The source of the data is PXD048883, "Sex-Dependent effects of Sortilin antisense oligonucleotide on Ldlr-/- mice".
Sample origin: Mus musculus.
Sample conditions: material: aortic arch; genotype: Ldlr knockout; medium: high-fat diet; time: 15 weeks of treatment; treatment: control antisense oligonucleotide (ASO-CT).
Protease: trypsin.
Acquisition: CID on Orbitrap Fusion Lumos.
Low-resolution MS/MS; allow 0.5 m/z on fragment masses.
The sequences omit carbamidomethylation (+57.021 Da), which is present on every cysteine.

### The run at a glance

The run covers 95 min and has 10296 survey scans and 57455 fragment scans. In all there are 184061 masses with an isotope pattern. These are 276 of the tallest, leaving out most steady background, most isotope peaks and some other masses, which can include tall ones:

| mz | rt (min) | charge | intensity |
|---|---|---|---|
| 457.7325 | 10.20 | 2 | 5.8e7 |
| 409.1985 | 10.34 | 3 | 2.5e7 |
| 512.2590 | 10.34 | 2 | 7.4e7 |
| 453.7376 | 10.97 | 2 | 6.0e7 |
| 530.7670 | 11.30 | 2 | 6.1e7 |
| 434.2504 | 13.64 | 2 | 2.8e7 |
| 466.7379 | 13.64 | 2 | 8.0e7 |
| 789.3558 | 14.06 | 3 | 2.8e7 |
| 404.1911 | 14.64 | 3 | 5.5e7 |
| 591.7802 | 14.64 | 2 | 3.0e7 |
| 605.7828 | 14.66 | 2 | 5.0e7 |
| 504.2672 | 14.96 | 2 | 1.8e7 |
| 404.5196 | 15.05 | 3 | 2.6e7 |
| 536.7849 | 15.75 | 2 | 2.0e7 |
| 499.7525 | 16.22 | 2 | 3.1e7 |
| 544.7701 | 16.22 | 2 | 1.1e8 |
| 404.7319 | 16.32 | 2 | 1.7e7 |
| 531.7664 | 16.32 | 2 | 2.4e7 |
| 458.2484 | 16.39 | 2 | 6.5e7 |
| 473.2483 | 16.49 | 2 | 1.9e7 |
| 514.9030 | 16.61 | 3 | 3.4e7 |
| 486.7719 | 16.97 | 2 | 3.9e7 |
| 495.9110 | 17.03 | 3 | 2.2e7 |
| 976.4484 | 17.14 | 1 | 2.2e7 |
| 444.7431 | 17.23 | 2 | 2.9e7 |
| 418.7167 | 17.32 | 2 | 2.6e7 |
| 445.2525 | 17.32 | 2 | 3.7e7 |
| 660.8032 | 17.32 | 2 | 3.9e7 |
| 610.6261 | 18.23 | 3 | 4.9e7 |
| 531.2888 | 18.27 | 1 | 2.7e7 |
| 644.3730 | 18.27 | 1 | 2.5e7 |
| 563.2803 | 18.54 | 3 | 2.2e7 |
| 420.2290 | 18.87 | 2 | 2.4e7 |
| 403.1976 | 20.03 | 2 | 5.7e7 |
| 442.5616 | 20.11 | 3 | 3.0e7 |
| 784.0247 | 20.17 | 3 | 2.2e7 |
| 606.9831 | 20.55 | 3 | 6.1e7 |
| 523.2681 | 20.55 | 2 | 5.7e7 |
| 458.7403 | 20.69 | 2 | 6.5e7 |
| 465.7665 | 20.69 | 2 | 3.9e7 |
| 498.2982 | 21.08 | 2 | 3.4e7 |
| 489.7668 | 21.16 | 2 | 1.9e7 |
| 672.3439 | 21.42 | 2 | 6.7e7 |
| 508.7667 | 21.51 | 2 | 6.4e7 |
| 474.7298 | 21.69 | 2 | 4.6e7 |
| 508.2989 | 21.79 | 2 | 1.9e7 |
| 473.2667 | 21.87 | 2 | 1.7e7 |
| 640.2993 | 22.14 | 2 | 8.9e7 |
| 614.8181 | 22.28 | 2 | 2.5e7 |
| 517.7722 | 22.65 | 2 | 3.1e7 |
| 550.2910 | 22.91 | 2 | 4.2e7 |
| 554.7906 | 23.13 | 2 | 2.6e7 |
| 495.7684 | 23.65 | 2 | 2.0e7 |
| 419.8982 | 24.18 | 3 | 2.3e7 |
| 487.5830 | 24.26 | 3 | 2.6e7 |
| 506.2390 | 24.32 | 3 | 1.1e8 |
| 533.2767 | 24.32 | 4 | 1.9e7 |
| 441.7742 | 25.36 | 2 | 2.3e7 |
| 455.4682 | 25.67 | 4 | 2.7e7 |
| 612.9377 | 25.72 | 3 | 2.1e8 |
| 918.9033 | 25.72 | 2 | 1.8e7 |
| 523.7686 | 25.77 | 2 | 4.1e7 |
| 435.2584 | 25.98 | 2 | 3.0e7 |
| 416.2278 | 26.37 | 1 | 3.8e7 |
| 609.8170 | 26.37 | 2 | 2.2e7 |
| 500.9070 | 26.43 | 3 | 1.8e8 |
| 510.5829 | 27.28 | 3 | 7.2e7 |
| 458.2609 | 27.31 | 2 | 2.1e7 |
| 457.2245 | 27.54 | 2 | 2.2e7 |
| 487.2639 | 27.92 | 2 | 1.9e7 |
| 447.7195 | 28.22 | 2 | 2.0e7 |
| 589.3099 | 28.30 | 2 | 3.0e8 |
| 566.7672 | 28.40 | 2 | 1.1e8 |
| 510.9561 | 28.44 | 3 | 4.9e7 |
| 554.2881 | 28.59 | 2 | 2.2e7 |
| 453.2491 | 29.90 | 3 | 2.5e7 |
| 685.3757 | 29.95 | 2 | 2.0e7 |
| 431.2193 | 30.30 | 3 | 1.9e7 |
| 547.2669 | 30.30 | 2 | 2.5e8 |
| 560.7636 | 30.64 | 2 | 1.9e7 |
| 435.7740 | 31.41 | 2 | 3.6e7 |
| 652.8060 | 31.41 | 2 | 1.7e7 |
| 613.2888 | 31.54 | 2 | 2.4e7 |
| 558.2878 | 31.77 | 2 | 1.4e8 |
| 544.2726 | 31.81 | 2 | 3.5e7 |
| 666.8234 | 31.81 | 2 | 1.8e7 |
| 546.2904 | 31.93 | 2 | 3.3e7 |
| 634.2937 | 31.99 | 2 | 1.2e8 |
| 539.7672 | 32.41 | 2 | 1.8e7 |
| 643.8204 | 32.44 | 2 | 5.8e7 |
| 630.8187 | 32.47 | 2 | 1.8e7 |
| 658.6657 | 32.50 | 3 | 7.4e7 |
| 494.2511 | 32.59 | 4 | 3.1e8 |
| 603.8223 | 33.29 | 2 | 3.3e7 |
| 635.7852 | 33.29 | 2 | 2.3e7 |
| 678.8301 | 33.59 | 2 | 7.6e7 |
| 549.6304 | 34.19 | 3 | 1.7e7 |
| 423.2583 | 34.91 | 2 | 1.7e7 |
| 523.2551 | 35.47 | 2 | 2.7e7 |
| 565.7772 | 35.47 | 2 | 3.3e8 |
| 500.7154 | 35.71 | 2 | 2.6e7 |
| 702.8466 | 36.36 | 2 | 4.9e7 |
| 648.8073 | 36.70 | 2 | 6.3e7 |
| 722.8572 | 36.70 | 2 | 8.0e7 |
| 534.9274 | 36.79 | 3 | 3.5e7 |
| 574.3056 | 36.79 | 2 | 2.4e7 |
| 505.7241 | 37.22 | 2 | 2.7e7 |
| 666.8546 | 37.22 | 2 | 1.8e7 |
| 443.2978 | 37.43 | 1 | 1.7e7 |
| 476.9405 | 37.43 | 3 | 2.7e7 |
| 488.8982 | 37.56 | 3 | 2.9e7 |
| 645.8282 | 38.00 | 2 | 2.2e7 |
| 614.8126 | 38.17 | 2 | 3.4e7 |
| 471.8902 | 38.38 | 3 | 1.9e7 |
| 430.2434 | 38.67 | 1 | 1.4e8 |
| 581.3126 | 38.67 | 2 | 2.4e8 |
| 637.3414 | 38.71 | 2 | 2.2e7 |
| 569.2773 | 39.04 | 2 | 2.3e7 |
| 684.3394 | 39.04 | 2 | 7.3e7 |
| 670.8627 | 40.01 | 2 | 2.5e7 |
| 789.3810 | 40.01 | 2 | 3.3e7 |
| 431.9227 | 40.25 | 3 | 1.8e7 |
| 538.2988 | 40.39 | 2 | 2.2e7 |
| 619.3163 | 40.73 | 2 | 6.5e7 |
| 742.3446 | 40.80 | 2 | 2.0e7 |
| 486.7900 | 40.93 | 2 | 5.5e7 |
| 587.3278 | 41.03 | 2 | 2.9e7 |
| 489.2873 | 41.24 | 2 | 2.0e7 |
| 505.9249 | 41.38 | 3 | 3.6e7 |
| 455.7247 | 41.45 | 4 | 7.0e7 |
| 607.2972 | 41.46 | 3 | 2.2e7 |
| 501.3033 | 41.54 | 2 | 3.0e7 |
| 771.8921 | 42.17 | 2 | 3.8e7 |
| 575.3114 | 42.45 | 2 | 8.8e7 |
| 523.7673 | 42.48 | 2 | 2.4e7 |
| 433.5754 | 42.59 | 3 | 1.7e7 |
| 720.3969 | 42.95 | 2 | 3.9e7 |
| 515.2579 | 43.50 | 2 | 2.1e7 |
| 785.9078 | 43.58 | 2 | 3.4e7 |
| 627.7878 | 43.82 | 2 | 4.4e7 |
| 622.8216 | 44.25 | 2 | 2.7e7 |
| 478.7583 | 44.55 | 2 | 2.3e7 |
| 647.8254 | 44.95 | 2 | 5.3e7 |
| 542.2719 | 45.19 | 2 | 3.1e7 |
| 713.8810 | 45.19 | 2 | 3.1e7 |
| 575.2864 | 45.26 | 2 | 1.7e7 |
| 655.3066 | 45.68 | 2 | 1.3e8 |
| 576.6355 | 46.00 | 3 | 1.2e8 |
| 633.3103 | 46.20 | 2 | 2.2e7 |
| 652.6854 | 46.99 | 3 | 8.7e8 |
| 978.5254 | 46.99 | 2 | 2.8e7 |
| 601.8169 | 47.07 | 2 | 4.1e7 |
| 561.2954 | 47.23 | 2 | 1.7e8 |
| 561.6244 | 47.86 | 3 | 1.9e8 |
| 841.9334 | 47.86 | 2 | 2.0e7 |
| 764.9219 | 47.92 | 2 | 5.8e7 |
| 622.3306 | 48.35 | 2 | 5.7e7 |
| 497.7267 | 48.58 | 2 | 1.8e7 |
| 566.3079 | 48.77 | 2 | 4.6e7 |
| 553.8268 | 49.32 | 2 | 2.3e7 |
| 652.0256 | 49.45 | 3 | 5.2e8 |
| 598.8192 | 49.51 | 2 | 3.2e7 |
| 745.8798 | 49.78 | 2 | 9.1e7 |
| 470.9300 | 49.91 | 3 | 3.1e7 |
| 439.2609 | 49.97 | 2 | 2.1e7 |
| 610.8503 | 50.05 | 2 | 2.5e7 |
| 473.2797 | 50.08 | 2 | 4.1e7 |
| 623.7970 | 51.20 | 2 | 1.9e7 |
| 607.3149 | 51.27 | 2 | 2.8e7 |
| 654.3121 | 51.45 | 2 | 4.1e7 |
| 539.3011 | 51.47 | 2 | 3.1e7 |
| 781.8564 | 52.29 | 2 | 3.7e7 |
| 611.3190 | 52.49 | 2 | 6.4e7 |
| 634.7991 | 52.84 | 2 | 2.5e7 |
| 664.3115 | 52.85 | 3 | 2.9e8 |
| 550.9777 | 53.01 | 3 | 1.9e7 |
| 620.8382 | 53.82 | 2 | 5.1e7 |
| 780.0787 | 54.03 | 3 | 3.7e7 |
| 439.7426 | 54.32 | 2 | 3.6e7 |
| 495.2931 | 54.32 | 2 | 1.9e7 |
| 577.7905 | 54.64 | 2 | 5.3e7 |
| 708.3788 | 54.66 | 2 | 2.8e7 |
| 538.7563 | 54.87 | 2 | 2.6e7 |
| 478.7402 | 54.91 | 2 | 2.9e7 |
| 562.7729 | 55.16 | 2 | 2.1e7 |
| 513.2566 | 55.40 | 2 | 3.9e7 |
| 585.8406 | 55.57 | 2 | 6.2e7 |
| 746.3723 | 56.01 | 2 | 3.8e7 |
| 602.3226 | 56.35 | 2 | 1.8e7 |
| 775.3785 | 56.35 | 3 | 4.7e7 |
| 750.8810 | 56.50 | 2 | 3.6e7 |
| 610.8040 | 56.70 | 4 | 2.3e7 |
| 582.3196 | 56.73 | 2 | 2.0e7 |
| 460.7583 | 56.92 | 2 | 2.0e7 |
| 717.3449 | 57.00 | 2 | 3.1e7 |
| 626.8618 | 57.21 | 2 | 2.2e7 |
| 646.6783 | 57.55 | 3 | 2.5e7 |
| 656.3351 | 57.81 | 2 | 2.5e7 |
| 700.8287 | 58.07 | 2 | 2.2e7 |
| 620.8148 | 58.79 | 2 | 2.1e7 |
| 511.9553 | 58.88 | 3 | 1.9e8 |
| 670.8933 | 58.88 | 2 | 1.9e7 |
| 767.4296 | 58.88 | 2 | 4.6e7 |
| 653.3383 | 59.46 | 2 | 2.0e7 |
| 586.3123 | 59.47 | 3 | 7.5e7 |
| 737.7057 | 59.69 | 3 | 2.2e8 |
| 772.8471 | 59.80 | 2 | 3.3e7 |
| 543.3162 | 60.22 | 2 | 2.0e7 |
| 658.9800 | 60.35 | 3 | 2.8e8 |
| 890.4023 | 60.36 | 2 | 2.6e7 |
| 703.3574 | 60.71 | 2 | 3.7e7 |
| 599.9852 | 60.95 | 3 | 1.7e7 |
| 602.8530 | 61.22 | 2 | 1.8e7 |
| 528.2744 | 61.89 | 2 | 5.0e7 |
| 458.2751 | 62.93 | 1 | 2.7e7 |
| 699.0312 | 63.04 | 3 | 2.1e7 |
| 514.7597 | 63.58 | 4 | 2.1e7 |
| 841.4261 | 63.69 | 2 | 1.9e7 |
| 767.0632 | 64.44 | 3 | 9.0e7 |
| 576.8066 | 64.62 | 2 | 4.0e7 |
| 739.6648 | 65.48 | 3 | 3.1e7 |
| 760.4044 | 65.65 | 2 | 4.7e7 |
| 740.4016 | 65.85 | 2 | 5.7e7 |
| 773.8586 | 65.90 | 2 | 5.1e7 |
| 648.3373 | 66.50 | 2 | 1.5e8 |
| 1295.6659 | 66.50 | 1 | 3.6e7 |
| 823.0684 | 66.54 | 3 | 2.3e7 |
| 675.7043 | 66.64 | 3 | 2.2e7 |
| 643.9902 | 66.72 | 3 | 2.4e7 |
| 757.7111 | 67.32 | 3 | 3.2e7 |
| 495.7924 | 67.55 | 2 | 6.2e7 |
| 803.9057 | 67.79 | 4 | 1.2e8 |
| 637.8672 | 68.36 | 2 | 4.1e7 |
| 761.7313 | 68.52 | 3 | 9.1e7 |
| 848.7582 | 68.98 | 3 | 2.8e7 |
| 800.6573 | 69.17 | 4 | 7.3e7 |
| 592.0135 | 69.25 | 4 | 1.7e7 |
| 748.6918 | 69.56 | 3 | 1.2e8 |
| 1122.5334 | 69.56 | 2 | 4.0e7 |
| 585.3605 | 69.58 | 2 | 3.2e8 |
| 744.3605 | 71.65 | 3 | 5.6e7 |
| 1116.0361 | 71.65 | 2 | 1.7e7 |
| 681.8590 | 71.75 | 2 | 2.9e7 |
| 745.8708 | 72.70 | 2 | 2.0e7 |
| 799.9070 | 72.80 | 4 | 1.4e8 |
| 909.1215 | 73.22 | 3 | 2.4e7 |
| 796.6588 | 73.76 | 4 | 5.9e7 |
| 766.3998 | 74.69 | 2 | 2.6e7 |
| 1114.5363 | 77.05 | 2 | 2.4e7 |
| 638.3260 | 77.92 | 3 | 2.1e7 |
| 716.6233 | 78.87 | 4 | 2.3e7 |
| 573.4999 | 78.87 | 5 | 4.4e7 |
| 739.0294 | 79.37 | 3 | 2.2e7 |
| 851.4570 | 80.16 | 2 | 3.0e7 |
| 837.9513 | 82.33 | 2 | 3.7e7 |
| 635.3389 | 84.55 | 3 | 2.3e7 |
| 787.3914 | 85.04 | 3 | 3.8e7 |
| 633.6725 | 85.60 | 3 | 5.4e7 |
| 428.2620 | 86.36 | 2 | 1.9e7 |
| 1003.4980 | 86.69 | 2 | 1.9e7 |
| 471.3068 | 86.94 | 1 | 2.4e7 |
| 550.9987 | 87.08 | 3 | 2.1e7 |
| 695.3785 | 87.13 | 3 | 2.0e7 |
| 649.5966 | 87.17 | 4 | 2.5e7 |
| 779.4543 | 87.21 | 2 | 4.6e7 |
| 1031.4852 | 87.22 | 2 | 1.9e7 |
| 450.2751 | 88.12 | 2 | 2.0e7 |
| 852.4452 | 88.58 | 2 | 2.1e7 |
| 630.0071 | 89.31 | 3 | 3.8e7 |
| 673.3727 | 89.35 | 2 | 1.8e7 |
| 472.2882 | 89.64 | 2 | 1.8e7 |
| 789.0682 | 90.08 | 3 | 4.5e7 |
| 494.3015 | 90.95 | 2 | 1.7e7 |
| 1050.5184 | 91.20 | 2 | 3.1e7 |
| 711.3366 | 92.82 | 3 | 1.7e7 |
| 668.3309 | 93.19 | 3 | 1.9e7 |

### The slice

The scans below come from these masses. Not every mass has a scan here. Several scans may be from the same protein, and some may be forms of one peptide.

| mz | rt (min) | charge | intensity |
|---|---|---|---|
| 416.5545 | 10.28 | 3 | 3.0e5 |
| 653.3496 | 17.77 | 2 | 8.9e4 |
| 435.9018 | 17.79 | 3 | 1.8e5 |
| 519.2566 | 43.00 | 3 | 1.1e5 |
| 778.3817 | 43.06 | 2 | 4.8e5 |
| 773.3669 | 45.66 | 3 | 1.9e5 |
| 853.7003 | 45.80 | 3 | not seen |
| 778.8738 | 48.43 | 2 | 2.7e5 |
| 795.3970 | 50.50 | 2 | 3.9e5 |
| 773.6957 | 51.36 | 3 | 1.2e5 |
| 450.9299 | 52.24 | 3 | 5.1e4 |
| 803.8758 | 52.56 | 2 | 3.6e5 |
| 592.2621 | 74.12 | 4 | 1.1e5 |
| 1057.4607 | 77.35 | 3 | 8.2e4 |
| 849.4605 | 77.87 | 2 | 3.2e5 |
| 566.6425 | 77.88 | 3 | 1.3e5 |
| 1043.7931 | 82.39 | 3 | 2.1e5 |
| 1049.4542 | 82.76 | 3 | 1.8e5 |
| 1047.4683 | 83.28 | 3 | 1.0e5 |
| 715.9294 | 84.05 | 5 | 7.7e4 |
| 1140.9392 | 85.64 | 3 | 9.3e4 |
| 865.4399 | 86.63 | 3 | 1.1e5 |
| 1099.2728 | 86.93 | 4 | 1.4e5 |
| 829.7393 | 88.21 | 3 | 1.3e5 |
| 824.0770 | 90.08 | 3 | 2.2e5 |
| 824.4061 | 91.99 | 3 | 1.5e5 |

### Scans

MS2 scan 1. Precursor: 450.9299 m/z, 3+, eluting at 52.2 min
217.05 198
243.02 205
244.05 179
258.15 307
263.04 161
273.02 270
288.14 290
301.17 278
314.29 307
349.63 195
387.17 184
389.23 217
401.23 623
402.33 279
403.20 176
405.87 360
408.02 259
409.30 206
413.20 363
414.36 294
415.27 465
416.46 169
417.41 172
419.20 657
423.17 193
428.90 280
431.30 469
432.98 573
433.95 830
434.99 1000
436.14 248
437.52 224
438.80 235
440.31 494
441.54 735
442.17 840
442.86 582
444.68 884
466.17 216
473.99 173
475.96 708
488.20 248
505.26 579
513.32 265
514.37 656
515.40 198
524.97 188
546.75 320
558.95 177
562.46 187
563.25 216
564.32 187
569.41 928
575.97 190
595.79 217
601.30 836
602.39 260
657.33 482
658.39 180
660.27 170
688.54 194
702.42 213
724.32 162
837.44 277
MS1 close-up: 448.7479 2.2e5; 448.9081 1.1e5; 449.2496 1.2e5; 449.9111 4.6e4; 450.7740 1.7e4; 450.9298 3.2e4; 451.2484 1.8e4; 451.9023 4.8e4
Ions assigned: y2 +LR (288.14); y3 +L (401.23); y4 +L (514.37); y5++ +I (314.29); y6++ +A (349.63); y8++ +SV (442.86); y10++ +EH (575.97); b7 (724.32); b8 +I (837.44); b8++ (419.20); b9++ +L (475.96); y4 13C (515.40)
Peptide call: AEEHSVAILLLR, probability 99%
Source protein: NudC domain-containing protein 1 (Nudcd1, Q6PIP5)

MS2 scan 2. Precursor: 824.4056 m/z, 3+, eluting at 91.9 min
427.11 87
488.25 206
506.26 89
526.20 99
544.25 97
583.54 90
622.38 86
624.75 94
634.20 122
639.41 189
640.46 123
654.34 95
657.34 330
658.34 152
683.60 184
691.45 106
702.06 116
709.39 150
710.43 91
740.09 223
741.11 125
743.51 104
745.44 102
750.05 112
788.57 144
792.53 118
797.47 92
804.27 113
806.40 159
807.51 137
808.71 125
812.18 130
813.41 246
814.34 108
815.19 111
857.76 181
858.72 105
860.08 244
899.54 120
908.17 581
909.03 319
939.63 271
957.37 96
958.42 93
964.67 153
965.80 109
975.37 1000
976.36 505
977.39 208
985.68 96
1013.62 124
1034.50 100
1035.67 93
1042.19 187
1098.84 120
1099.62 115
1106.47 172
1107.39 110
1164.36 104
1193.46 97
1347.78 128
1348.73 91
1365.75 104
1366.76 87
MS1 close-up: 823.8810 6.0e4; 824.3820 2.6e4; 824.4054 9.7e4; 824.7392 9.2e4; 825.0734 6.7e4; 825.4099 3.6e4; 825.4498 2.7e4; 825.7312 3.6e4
Ions assigned: y9 (975.37); y10 +M (1106.47); y11 +S (1193.46); y17++ (908.17); y18++ +I (964.67); b5 (544.25); b6 +I (657.34); b11++ (583.54); b13 +LS (1365.75); b13++ (683.60); b15++ +MP (797.47); y9-H2O (957.37); b5-H2O (526.20); b10-H2O (1034.50); b14-H2O++ (740.09); b6 13C (658.34); y9 13C (976.36); y10 13C (1107.39); b13 13C (1366.76)
Peptide call: ESLDVIPVAQLLSMPSDQDNN[Deamidated]GK, probability 60% or ESLDVIPVAQLLSMPSDQDN[Deamidated]NGK, probability 15% or ESLDVIPVAQLLSMPSDQ[Deamidated]DNNGK, probability 10%
The fragments leave the site open.
Source protein: Osteopontin (Spp1, P10923)

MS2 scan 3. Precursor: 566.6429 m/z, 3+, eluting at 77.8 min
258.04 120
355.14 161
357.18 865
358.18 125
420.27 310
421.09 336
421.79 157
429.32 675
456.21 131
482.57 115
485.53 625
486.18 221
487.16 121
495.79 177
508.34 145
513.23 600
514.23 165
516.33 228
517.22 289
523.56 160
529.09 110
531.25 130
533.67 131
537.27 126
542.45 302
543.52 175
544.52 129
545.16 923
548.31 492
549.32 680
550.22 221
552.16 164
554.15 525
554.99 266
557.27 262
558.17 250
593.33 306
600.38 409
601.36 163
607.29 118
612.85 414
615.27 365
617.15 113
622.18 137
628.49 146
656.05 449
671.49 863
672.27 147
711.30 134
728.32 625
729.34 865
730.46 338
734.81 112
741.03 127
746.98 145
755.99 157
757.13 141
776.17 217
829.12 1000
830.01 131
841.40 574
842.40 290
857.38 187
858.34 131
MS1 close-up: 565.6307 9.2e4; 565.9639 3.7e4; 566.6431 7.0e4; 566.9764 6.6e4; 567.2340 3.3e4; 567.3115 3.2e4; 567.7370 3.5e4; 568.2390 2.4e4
Ions assigned: y3 +PLK (357.18); y4 +V (456.21); y5 +G (513.23); y6 +S (600.38); y7 +E (729.34); y8 +Q (857.38); y8++ (429.32); y10++ +LI (542.45); y11++ +E (607.29); b4 (486.18); b5 +E (615.27); b6 +L (728.32); b7 +I (841.40); b7++ (421.09); b10++ +QES (593.33); b12++ +GV (671.49); b11-H2O++ (612.85); b8++ or y9++ (485.53); y3 13C (358.18); y5 13C (514.23); y6 13C (601.36); y7 13C (730.46); b7 13C (842.40); y8 13C (858.34)
Peptide call: IGEWELIQESGVPLK, probability 99%
Source protein: Ubiquitin carboxyl-terminal hydrolase 5 (Usp5, P56399)

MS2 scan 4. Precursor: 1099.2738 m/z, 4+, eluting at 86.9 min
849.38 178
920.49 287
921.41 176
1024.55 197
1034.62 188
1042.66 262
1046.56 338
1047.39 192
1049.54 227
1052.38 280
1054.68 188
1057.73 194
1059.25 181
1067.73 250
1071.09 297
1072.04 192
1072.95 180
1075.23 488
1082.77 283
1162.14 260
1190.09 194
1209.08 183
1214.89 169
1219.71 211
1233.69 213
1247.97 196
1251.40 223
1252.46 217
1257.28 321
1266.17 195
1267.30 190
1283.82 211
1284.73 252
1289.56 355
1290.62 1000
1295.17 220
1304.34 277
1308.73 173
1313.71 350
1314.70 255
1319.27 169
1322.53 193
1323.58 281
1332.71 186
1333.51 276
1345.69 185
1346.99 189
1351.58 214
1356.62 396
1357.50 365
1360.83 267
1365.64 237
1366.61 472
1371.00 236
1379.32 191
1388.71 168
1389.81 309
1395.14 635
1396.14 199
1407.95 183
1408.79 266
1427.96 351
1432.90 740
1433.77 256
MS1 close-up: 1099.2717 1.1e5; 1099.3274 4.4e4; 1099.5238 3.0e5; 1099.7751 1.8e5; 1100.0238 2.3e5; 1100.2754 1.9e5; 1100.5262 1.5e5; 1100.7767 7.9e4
Ions assigned: nothing assigned
Peptide call: unidentified

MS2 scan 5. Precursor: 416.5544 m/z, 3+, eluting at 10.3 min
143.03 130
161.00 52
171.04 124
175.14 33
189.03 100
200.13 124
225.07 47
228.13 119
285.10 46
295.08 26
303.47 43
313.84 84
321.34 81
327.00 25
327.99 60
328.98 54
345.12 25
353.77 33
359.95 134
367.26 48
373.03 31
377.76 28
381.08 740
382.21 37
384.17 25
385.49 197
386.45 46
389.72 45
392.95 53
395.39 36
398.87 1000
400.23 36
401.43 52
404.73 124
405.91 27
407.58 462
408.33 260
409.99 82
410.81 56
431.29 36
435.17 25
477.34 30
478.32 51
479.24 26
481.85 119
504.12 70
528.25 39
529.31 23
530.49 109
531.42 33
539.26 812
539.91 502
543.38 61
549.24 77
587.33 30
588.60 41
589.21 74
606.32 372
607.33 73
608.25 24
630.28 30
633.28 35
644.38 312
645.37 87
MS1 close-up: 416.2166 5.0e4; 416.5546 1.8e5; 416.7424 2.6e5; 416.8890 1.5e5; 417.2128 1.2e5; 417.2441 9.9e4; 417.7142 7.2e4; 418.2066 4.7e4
Ions assigned: y1 +R (175.14); y3 +IL (401.43); y5 +GE (587.33); y8++ +THH (481.85); y9++ +D (539.26); b2 +AV (171.04); a2 (143.03); b7++ or y9+++ (359.95); y4 or y9-H2O++ (530.49)
Peptide call: AVDTHHGEILR, probability 98%
Source protein: Scavenger receptor class A member 3 (Scara3, Q8C850)

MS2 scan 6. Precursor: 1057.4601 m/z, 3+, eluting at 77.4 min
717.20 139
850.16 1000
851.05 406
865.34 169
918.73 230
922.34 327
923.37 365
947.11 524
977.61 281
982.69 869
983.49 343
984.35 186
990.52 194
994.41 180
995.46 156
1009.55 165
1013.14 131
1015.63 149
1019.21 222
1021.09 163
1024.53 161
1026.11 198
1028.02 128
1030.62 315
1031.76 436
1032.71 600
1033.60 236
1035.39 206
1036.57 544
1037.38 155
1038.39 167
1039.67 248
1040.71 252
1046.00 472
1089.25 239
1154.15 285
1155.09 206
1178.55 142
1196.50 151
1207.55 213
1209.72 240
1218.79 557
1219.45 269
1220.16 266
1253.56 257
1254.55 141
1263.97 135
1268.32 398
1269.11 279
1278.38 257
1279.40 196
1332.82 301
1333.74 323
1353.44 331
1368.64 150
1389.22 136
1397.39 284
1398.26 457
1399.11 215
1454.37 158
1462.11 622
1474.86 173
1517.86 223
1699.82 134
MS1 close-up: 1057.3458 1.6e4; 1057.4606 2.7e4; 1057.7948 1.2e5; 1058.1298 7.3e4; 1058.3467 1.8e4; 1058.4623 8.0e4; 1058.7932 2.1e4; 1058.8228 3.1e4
Ions assigned: y7 (923.37); y8 +I (1036.57); y9 +C (1196.50); y10 +G (1253.56); y14++ (850.16); y15++ +H (918.73); y16++ +G (947.11); y17++ +A (982.69); y18++ +V (1031.76); y20++ +ML (1154.15); y21++ +E (1218.79); y22++ +V (1268.32); y23++ +E (1332.82); y24++ +E (1397.39); y25++ +E (1462.11); b10 (1207.55); b11 +A (1278.38); b22++ (1263.97); y9-H2O (1178.55); y21-H2O++ (1209.72); b6-H2O (717.20); y8 13C (1037.38); y10 13C (1254.55); b11 13C (1279.40)
Peptide call: M[Oxidation]TEEEVEMLVAGHEDSNGCIN[Deamidated]YEELVR, probability 90%
Source protein: a variant or close relative of Myosin light polypeptide 6 (Myl6, Q60605)

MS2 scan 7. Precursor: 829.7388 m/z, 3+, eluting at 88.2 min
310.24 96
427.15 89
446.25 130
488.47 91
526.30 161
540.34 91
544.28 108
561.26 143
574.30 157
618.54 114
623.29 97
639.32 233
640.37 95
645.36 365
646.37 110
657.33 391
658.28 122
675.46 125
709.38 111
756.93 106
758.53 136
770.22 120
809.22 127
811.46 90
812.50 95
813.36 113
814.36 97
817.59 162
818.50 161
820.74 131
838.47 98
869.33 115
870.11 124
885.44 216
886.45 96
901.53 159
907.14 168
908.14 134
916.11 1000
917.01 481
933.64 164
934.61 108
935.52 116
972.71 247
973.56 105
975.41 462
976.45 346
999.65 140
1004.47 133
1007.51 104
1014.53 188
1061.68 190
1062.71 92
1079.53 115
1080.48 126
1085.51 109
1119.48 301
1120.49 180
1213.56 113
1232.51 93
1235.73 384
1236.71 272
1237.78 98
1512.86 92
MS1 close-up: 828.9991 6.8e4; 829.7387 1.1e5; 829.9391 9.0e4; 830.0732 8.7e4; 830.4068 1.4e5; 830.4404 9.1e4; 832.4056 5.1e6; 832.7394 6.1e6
Ions assigned: y9 (975.41); y9++ (488.47); y17++ (916.11); y18++ +I (972.71); y20++ +DV (1079.53); b5 (544.28); b6 +I (657.33); b14 (1512.86); b14++ (756.93); b20++ (1085.51); b5-H2O (526.30); b6-H2O (639.32); b11-H2O++ (574.30); b6-H2O 13C (640.37); b6 13C (658.28); y9 13C (976.45)
Peptide call: ESLDVIPVAQLLSM[Oxidation]PSDQDNN[Deamidated]GK, probability 35% or ESLDVIPVAQLLSM[Oxidation]PSDQDN[Deamidated]NGK, probability 25% or ESLDVIPVAQLLSM[Oxidation]PSDQ[Deamidated]DNNGK, probability 15% or another sequence or form, probability 25%
The fragments leave the site open.
Source protein: Osteopontin (Spp1, P10923), if the peptide is right

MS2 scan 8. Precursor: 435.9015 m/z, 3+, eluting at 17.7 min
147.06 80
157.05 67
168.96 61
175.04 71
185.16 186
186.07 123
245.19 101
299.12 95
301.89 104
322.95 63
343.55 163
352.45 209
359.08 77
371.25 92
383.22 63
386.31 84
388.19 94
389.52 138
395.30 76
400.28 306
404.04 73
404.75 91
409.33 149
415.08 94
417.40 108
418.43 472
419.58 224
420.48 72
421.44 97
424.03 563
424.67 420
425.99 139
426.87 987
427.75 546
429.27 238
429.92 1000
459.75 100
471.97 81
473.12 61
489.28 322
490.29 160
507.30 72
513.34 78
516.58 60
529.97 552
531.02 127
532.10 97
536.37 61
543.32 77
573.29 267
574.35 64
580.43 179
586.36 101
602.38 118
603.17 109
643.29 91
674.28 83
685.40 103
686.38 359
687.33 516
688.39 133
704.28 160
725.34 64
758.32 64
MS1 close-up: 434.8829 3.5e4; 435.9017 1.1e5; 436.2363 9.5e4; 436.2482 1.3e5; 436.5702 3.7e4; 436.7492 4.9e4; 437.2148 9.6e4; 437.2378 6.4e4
Ions assigned: y1 +K (147.06); y3 +LQ (388.19); y4 +T (489.28); y4++ (245.19); y5 +L (602.38); y5++ (301.89); y6++ +T (352.45); b6 (704.28); b7++ +L (409.33); b8++ +T (459.75); b9++ +L (516.58); y3-NH3 (371.25); b7-H2O++ (400.28); b9-H2O++ (507.30); b10++ or y10-H2O++ (580.43); prec-H2O+++ (429.92)
Peptide call: KTDEETLTLQK, probability 95%
Source protein: Scavenger receptor class A member 3 (Scara3, Q8C850)

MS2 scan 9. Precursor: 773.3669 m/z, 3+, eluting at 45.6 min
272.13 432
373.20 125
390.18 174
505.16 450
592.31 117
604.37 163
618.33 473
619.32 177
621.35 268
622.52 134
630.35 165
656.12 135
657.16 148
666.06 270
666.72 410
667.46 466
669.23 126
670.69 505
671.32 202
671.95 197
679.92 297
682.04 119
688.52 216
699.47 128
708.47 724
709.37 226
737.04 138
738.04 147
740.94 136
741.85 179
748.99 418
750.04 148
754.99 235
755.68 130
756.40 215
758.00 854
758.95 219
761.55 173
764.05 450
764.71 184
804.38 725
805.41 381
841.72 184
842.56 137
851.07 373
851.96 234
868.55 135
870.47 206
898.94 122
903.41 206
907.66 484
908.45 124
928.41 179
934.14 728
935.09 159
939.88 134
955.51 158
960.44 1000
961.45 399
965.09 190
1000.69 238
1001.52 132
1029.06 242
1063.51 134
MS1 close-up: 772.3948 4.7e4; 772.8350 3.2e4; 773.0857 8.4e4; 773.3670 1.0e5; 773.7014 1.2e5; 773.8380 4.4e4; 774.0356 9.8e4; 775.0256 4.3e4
Ions assigned: y4 (390.18); y5 +D (505.16); y6 +I (618.33); y7 +W (804.38); y8 +V (903.41); y9 +G (960.44); b12++ (630.35); b13++ +V (679.92); b14++ +G (708.47); b15++ +V (758.00); b16++ +W (851.07); b17++ +I (907.66); b18++ +D (965.09); b19++ +A (1000.69); b20++ +G (1029.06); y4-NH3 (373.20); b12-H2O++ (621.35); b14-H2O++ (699.47); b15-H2O++ (748.99); y6 13C (619.32); y7 13C (805.41); y9 13C (961.45)
Peptide call: VASEQSSHATCTVGVWIDAGSR, probability 90%
Source protein: Cytochrome b-c1 complex subunit 1, mitochondrial (Uqcrc1, Q9CZ13)

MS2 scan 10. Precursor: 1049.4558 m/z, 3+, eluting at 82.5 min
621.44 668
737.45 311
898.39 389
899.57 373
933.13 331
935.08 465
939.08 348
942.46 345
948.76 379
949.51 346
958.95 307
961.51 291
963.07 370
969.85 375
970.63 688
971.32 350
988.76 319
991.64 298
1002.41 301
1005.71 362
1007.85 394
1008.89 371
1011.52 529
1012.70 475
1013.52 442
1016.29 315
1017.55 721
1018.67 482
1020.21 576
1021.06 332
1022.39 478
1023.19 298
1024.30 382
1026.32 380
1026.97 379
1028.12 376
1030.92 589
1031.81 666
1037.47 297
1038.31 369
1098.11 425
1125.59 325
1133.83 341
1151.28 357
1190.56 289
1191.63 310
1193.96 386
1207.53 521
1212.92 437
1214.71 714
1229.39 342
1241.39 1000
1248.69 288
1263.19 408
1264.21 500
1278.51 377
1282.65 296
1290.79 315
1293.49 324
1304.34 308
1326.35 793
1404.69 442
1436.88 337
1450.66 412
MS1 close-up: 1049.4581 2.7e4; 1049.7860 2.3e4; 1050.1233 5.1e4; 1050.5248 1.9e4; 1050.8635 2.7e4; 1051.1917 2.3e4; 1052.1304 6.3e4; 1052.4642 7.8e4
Ions assigned: y5 (621.44); y7 +NY (898.39); y8 +I (1011.52); y16++ (935.08); y17++ +A (970.63); y18++ +V (1020.21); y21++ +EM[Oxidation]L (1214.71); y22++ +V (1264.21); b10 (1207.53); b11 +A (1278.51); b18++ (988.76); y17-H2O++ (961.51); b10-NH3 (1190.56)
Peptide call: MTEEEVEM[Oxidation]LVAGHEDSN[Deamidated]GCINYEAFVR, probability 65% or MTEEEVEM[Oxidation]LVAGHEDSNGCIN[Deamidated]YEAFVR, probability 15% or another sequence or form, probability 20%
The fragments leave the site open.
Source protein: Myosin light polypeptide 6 (Myl6, Q60605), if the peptide is right

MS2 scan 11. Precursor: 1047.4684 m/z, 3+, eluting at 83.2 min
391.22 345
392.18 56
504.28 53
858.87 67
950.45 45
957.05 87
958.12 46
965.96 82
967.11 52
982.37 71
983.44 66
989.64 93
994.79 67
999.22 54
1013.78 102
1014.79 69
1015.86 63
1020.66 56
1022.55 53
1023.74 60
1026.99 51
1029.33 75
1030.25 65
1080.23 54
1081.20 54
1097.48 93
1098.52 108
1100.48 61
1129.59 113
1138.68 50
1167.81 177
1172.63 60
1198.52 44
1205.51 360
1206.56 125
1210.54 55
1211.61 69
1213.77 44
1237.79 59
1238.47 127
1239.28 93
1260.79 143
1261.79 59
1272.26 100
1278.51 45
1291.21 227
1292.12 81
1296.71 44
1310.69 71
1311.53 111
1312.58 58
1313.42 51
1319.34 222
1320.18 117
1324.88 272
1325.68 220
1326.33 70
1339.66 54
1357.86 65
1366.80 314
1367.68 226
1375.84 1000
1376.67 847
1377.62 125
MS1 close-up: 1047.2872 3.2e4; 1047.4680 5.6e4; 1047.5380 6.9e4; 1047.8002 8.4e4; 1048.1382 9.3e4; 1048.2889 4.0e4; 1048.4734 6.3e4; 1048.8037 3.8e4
Ions assigned: y3 +PFK (391.22); y4 +I (504.28); y8 (982.37); y9 +D (1097.48); y10 +I (1210.54); y11 +T (1311.53); b18++ (965.96); b19++ +I (1022.55); b24++ (1319.34); b25++ +I (1375.84); b12-H2O (1278.51); b18-H2O++ (957.05); b25-H2O++ (1366.80); y27+++ or b19-H2O++ (1013.78); y3 13C (392.18); y11 13C (1312.58)
Peptide call: TDCHGGM[Oxidation]SGTIYEYGALTIDGEEYIPFK, probability 90%
Source protein: Glutathione peroxidase 3 (Gpx3, P46412)

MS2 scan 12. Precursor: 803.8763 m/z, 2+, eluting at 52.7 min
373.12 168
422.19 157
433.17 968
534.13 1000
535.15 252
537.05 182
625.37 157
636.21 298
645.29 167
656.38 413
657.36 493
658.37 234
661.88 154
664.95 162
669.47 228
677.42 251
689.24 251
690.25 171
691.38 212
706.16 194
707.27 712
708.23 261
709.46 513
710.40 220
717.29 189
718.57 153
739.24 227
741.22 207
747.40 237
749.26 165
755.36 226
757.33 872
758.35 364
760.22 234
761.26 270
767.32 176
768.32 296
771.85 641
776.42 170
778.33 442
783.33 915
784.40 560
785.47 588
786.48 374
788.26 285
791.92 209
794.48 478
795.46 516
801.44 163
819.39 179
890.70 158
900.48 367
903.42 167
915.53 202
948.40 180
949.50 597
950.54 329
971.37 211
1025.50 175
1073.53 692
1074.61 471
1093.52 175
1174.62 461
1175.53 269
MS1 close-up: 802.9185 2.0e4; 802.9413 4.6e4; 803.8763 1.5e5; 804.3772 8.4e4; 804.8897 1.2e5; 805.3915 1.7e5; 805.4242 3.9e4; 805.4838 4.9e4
Ions assigned: y3 +PCR[Deamidated] (433.17); y4 +T (534.13); y7 +PGL (801.44); y8 +V (900.48); y9 +A (971.37); b5 (636.21); b6 +A (707.27); b8 +VP (903.42); b10 +GL (1073.53); b11 +T (1174.62); b6-H2O (689.24); b7-H2O (788.26); y4 13C (535.15); b6 13C (708.23); b10 13C (1074.61); b11 13C (1175.53)
Peptide call: VYEEDAVPGLTPCR[Deamidated], probability 40% or another sequence or form, probability 60%
Source protein: Cytochrome b-c1 complex subunit 1, mitochondrial (Uqcrc1, Q9CZ13), if the peptide is right

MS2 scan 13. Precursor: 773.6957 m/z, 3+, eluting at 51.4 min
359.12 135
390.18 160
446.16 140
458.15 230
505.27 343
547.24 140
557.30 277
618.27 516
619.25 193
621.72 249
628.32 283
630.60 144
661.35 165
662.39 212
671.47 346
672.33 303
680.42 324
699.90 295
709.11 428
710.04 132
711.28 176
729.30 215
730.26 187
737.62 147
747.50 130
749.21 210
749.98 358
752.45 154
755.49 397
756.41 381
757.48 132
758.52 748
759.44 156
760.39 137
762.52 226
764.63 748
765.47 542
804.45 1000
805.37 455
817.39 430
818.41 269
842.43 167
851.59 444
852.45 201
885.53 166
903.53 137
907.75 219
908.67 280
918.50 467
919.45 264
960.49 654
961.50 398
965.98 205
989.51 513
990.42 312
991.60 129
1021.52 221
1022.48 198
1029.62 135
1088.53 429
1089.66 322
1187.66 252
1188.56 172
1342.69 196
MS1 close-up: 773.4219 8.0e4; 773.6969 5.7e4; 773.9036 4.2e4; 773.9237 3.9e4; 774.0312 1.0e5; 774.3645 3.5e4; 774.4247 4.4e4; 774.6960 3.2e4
Against scan 9, this peptide measures about 0.99 Da heavier. Shared peaks include that scan's b13++, y4, y5, y6, y7, y8 and y9.
Ions assigned: y4 (390.18); y5 +D (505.27); y6 +I (618.27); y7 +W (804.45); y8 +V (903.53); y9 +G (960.49); b13++ (680.42); b14++ +G (709.11); b15++ +V (758.52); b16++ +W (851.59); b20++ (1029.62); y8-H2O (885.53); b13-H2O++ (671.47); b14-H2O++ (699.90); b16-H2O++ (842.43); y13++ or y20-H2O+++ (711.28); y6 13C (619.25); y7 13C (805.37); y9 13C (961.50)
Peptide call: VASEQ[Deamidated]SSHATCTVGVWIDAGSR, probability 70% or another sequence or form, probability 30%
Source protein: Cytochrome b-c1 complex subunit 1, mitochondrial (Uqcrc1, Q9CZ13), if the peptide is right

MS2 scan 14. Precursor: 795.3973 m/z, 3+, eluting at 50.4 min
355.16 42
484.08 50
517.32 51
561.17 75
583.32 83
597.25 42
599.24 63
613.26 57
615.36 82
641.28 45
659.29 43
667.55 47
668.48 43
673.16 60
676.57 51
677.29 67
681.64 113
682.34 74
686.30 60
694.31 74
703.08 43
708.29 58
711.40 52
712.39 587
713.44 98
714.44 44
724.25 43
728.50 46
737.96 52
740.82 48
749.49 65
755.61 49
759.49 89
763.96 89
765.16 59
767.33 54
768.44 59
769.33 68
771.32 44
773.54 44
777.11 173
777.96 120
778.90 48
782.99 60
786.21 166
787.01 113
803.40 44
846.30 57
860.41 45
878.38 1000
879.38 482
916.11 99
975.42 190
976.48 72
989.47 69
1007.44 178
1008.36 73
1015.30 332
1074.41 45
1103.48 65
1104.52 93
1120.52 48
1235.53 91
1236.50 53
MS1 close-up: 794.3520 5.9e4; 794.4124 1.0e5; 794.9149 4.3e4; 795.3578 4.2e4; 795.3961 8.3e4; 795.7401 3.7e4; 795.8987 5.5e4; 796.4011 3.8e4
Ions assigned: nothing assigned
Peptide call: not identified

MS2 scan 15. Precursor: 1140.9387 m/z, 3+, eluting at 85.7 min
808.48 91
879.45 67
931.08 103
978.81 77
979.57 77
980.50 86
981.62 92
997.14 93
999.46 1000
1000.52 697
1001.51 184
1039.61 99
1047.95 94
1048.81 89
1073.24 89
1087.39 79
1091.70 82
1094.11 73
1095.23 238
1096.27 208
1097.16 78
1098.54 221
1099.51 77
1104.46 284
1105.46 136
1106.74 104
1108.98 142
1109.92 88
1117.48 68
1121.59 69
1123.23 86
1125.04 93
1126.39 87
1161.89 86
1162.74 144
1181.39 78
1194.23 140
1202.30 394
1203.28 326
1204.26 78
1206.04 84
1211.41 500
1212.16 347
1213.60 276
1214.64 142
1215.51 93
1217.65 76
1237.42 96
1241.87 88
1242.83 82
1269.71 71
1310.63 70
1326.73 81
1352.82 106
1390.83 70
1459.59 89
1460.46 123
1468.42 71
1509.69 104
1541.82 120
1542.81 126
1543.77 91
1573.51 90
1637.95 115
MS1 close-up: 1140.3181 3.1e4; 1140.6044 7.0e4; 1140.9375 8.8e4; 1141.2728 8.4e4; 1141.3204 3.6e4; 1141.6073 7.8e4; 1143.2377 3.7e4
Ions assigned: y8 (999.46); y9 +V (1098.54); y10 +D (1213.60); y11 +I (1326.73); y13 +NT (1541.82); y17++ (981.62); b12 (1217.65); b19++ (997.14); b20++ +T (1047.95); b21++ +I (1104.46); b22++ +D (1161.89); b23++ +V (1211.41); b25++ +PW (1352.82); b27++ +NV (1459.59); b18-H2O++ (931.08); b21-H2O++ (1095.23); b23-H2O++ (1202.30); y8 13C (1000.52); y9 13C (1099.51); y10 13C (1214.64); y13 13C (1542.81)
Peptide call: ANIGPHLTQVSVIQYGSINTIDVPWNVVQEK at M+1, probability 80% or another sequence or form, probability 20%
Source protein: von Willebrand factor (Vwf, Q8CIZ8), if the peptide is right

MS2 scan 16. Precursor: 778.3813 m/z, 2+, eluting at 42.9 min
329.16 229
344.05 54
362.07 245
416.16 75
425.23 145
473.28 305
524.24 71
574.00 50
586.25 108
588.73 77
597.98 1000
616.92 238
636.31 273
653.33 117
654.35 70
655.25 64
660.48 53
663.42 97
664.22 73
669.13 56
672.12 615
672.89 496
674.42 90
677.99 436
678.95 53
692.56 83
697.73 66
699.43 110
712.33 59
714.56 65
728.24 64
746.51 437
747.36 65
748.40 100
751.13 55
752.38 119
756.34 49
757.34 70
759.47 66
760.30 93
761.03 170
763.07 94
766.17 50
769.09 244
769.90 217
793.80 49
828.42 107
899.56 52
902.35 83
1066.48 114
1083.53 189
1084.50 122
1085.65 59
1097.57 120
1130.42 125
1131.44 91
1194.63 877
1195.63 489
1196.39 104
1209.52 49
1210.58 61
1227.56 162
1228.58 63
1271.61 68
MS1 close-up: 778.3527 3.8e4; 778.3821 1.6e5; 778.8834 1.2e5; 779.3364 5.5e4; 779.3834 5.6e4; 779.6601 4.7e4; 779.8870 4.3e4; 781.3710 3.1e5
Ions assigned: y3 +PGR (329.16); y4 +S (416.16); y5 +G (473.28); y6 +L (586.25); y7 +L (699.43); y8 +E (828.42); y9 +A (899.56); y11 +PT (1097.57); y12 +P (1194.63); y12++ (597.98); y13++ +C (677.99); b3 +NSC (362.07); b7 (728.24); b10 +ELL (1083.53); b12 +GS (1227.56); y14-H2O++ (712.33); b3-H2O (344.05); b10-NH3 (1066.48); b12-H2O (1209.52); b12-NH3 (1210.58); b10 13C (1084.50); y12 13C (1195.63); b12 13C (1228.58)
Peptide call: NSCPPTAELLGSPGR, probability 99%
Source protein: Glutathione peroxidase 3 (Gpx3, P46412)

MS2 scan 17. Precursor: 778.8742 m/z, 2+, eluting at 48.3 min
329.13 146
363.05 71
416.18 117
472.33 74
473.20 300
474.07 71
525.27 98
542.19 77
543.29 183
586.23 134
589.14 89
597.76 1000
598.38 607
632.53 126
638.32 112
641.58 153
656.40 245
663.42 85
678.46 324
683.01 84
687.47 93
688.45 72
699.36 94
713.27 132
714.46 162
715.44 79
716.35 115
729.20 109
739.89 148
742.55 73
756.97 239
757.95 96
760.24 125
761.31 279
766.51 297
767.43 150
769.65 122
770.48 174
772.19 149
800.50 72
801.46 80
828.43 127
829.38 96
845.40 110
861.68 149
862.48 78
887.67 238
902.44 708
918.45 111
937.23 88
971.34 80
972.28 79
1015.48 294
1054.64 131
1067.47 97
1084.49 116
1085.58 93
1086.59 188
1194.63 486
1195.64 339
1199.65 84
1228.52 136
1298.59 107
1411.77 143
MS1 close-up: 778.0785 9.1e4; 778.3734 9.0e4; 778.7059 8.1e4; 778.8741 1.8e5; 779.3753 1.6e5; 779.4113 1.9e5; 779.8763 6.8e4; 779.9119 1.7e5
Relative to scan 16, this peptide measures about 0.99 Da heavier. Recurring here: that scan's y3, y4, y5, y6, y7, y8, y12 and y12++.
Ions assigned: y3 +PGR (329.13); y4 +S (416.18); y5 +G (473.20); y6 +L (586.23); y7 +L (699.36); y8 +E (828.43); y12 (1194.63); y12++ (597.76); b3 +N[Deamidated]SC (363.05); b7 (729.20); b9 +EL (971.34); b10 +L (1084.49); b12 +GS (1228.52); b10-NH3 (1067.47); prec-H2O++ (769.65); y5 13C (474.07); b10 13C (1085.58); y12 13C (1195.64)
Peptide call: N[Deamidated]SCPPTAELLGSPGR, probability 90%
Source protein: Glutathione peroxidase 3 (Gpx3, P46412)

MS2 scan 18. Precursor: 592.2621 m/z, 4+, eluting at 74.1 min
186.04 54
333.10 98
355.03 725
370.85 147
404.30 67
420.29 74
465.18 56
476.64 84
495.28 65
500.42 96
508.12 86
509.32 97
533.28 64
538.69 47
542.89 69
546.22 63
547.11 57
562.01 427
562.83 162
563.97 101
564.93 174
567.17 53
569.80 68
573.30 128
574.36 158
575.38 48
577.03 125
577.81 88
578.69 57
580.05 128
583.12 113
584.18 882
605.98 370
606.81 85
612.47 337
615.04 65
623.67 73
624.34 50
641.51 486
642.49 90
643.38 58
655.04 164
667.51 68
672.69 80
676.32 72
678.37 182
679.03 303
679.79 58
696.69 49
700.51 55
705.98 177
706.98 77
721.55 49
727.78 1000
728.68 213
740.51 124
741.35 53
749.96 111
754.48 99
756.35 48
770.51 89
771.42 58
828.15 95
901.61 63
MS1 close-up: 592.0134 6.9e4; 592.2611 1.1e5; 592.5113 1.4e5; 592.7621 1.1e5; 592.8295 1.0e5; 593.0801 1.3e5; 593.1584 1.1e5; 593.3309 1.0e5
Ions assigned: y10++ (605.98); y11++ +A (641.51); y12++ +E (705.98); y13++ +E (770.51); y14++ +D (828.15); y17+++ +ACF (678.37); y18+++ +F (727.78); b2 +NA (186.04); b3 +F (333.10); b5-H2O (546.22)
Peptide call: NAFACFDEEASGFIHEDHLR at M+1, probability 60% or N[Deamidated]AFACFDEEASGFIHEDHLR, probability 25% or another sequence or form, probability 15%
Source protein: Myosin regulatory light polypeptide 9 (Myl9, Q9CQ19)

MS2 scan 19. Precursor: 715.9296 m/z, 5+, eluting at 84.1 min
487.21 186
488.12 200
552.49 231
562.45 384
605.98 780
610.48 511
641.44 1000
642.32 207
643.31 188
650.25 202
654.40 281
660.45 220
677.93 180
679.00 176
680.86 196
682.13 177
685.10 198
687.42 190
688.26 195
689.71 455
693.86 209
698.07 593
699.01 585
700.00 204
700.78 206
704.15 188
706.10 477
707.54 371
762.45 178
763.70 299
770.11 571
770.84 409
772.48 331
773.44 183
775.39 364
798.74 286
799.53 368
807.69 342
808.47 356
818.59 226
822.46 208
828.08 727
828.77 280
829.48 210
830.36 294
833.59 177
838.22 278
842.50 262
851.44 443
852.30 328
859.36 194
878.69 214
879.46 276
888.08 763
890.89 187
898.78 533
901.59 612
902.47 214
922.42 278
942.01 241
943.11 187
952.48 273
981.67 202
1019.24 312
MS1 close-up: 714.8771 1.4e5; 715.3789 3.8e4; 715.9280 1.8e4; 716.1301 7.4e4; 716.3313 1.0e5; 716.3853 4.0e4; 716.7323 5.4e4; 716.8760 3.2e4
Ions assigned: y15++ (901.59); y16++ +C (981.67); b14++ (772.48); b16++ +AC (888.08); b18++ +FD (1019.24)
Peptide call: LN[Deamidated]GTDPEDVIRNAFACFDEEASGFIHEDHLR, probability 60% or LNGTDPEDVIRN[Deamidated]AFACFDEEASGFIHEDHLR, probability 25% or another sequence or form, probability 15%
The fragments leave the site open.
Source protein: Myosin regulatory light polypeptide 9 (Myl9, Q9CQ19)

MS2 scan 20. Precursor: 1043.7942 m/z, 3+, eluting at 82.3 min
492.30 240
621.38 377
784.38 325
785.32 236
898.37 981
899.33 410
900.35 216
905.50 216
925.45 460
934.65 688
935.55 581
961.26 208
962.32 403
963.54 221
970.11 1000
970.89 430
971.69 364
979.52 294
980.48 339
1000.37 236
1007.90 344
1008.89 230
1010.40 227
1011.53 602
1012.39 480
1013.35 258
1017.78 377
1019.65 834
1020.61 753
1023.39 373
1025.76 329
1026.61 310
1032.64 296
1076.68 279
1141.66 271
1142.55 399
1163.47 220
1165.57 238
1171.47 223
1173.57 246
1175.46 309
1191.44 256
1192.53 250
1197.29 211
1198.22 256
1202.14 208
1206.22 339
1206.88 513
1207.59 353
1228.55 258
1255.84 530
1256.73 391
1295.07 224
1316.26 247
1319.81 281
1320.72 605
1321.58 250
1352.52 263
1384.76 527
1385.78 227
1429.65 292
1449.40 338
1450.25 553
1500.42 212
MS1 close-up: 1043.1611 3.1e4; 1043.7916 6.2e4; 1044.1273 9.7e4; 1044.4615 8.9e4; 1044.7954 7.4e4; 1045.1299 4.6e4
Ions assigned: y4 (492.30); y5 +E (621.38); y6 +Y (784.38); y7 +N (898.37); y8 +I (1011.53); y9 +C (1171.47); y10 +G (1228.55); y12 +SN (1429.65); y16++ (934.65); y17++ +A (970.11); y18++ +V (1019.65); y20++ +ML (1141.66); y21++ +E (1206.22); y22++ +V (1255.84); y24++ +EE (1384.76); y25++ +E (1449.40); y26+++ +T (1000.37); b8 (979.52); b10 +LV (1191.44); a10 (1163.47); b21++ or b10-H2O (1173.57); b23++ or b12 (1319.81); y7 13C (899.33); y8 13C (1012.39)
Peptide call: MTEEEVEMLVAGHEDSNGCINYEAFVR, probability 99%
Source protein: Myosin light polypeptide 6 (Myl6, Q60605)

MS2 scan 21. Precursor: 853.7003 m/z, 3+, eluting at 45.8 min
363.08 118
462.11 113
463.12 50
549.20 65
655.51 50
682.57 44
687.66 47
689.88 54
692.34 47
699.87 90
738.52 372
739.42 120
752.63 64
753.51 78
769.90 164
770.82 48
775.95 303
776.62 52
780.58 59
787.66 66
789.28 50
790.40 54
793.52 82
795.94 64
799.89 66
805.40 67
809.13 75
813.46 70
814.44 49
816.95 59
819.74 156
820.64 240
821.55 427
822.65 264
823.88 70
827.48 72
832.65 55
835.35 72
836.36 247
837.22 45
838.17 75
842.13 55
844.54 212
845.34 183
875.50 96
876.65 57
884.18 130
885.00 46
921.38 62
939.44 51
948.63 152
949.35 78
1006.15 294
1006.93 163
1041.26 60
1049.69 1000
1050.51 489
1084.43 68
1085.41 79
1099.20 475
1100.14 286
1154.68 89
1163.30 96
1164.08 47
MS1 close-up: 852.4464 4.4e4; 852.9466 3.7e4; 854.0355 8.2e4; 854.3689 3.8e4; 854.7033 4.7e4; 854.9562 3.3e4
Ions assigned: y12++ (689.88); y13++ +P (738.52); y14++ +Y (819.74); y15++ +Q (884.18); y16++ +E (948.63); y17++ +D (1006.15); y18++ +S (1049.69); y19++ +V (1099.20); y20++ +Q (1163.30); y20+++ (775.95); b3 +SFQ (363.08); b4 +V (462.11); b5 +S (549.20); b7 +DE (793.52); b8 +Q (921.38); b9 +Y (1084.43)
Peptide call: SFQVSDEQYPDATDEDLTSHM[Oxidation]K, probability 90%
Source protein: Osteopontin (Spp1, P10923)

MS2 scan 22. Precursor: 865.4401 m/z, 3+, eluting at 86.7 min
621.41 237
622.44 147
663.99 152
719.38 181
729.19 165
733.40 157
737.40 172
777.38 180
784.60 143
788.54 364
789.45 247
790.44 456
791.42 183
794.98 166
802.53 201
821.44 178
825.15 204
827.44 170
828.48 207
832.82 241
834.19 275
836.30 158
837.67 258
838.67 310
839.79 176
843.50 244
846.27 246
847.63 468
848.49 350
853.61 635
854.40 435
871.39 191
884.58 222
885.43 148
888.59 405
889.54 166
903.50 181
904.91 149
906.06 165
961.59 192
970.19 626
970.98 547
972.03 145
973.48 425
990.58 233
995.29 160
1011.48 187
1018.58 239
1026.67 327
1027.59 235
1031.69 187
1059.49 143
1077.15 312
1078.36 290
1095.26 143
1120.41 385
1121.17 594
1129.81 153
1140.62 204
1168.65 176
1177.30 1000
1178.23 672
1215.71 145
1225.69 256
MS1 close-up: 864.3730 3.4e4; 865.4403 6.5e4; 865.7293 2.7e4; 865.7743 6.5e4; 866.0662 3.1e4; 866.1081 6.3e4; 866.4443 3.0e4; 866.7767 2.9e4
Ions assigned: y7 (733.40); y8 +G (790.44); y9 +L (903.50); y10 +S (990.58); y15++ (788.54); y17++ +AE (888.59); y18++ +Y (970.19); y19++ +L (1026.67); y20++ +T (1077.15); y22++ +IS (1177.30); y21++ or b10 (1120.41); y8 13C (791.42)
Peptide call: QIISTLYAETSHMESLGTSILGDK, probability 90%
Source protein: Versican core protein (Vcan, E9PYH0)

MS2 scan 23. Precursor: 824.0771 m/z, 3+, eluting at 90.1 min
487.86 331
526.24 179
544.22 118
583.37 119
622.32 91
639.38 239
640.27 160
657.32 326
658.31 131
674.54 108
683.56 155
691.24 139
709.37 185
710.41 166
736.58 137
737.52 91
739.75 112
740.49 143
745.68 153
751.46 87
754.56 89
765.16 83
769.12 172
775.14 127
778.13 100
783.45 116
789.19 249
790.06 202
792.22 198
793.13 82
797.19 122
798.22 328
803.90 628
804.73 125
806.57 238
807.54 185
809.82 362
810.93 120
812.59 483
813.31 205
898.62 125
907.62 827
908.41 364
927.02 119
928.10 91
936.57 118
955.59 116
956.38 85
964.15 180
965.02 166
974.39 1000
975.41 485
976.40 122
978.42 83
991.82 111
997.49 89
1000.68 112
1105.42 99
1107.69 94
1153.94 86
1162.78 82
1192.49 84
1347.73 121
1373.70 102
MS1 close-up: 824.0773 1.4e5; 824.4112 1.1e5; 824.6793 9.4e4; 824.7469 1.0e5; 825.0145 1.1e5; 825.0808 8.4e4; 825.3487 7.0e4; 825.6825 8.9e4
Ions assigned: y9 (974.39); y9++ (487.86); y10 +M (1105.42); y11 +S (1192.49); y15++ (809.82); y17++ +PV (907.62); y18++ +I (964.15); b5 (544.22); b6 +I (657.32); b7 +P (754.56); b11++ (583.37); b13++ +LS (683.56); b5-H2O (526.24); b13-H2O++ (674.54); b17++ or y17-H2O++ (898.62); b6 13C (658.31); y9 13C (975.41)
Peptide call: ESLDVIPVAQLLSMPSDQDNNGK, probability 90%
Source protein: Osteopontin (Spp1, P10923)

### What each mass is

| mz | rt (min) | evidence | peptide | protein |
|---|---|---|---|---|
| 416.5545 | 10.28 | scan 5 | AVDTHHGEILR | Scara3 |
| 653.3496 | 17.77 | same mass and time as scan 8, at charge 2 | KTDEETLTLQK | Scara3 |
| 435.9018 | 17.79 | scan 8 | KTDEETLTLQK | Scara3 |
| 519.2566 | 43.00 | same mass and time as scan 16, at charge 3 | NSCPPTAELLGSPGR | Gpx3 |
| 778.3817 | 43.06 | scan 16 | NSCPPTAELLGSPGR | Gpx3 |
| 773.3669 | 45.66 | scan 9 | VASEQSSHATCTVGVWIDAGSR | Uqcrc1 |
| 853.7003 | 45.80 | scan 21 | SFQVSDEQYPDATDEDLTSHM[Oxidation]K | Spp1 |
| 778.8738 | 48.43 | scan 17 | N[Deamidated]SCPPTAELLGSPGR | Gpx3 |
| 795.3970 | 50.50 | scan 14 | unlabelled | - |
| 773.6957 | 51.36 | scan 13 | VASEQ[Deamidated]SSHATCTVGVWIDAGSR (uncertain) | Uqcrc1, if the peptide is right |
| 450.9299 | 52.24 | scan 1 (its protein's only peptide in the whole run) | AEEHSVAILLLR | Nudcd1 (rests on one peptide) |
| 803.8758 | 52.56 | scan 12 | VYEEDAVPGLTPCR[Deamidated] (only a guess) | Uqcrc1, if the peptide is right |
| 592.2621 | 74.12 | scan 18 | NAFACFDEEASGFIHEDHLR at M+1 (modification uncertain) | Myl9 |
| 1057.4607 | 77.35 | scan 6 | M[Oxidation]TEEEVEMLVAGHEDSNGCIN[Deamidated]YEELVR | a variant or close relative of Myl6 |
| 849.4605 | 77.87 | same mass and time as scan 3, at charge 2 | IGEWELIQESGVPLK | Usp5 |
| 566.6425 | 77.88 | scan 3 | IGEWELIQESGVPLK | Usp5 |
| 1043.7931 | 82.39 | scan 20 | MTEEEVEMLVAGHEDSNGCINYEAFVR | Myl6 |
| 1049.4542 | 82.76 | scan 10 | MTEEEVEM[Oxidation]LVAGHEDSN[Deamidated]GCINYEAFVR (uncertain) | Myl6, if the peptide is right |
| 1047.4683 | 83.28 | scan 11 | TDCHGGM[Oxidation]SGTIYEYGALTIDGEEYIPFK | Gpx3 |
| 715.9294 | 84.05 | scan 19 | LN[Deamidated]GTDPEDVIRNAFACFDEEASGFIHEDHLR (site uncertain) | Myl9 |
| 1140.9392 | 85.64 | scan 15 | ANIGPHLTQVSVIQYGSINTIDVPWNVVQEK at M+1 (uncertain) | Vwf, if the peptide is right |
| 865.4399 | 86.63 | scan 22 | QIISTLYAETSHMESLGTSILGDK | Vcan |
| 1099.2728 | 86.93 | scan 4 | unlabelled | - |
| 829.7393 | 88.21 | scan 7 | ESLDVIPVAQLLSM[Oxidation]PSDQDNN[Deamidated]GK (only a guess) | Spp1, if the peptide is right |
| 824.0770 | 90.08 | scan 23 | ESLDVIPVAQLLSMPSDQDNNGK | Spp1 |
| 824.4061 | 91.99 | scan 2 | ESLDVIPVAQLLSMPSDQDNN[Deamidated]GK (site uncertain) | Spp1 |

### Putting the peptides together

- Scans 2, 21 and 23: 2 peptides of Osteopontin (Spp1, P10923). These scans cover residues 158-179 and 185-207 of its 294 residues. Scan 7 may belong here too.
- Scans 5 and 8: 2 peptides of Scavenger receptor class A member 3 (Scara3, Q8C850). These scans cover residues 240-250 and 440-450 of its 606 residues.
- Scans 6 and 20: 2 peptides of Myosin light polypeptide 6 (Myl6, Q60605) or of its close relatives. Scan 10 may belong here too.
- Scans 11, 16 and 17: 2 peptides of Glutathione peroxidase 3 (Gpx3, P46412). These scans cover residues 30-57 and 154-168 of its 226 residues.
- Scans 18 and 19: 2 peptides of Myosin regulatory light polypeptide 9 (Myl9, Q9CQ19). These scans cover residues 94-124 of its 172 residues.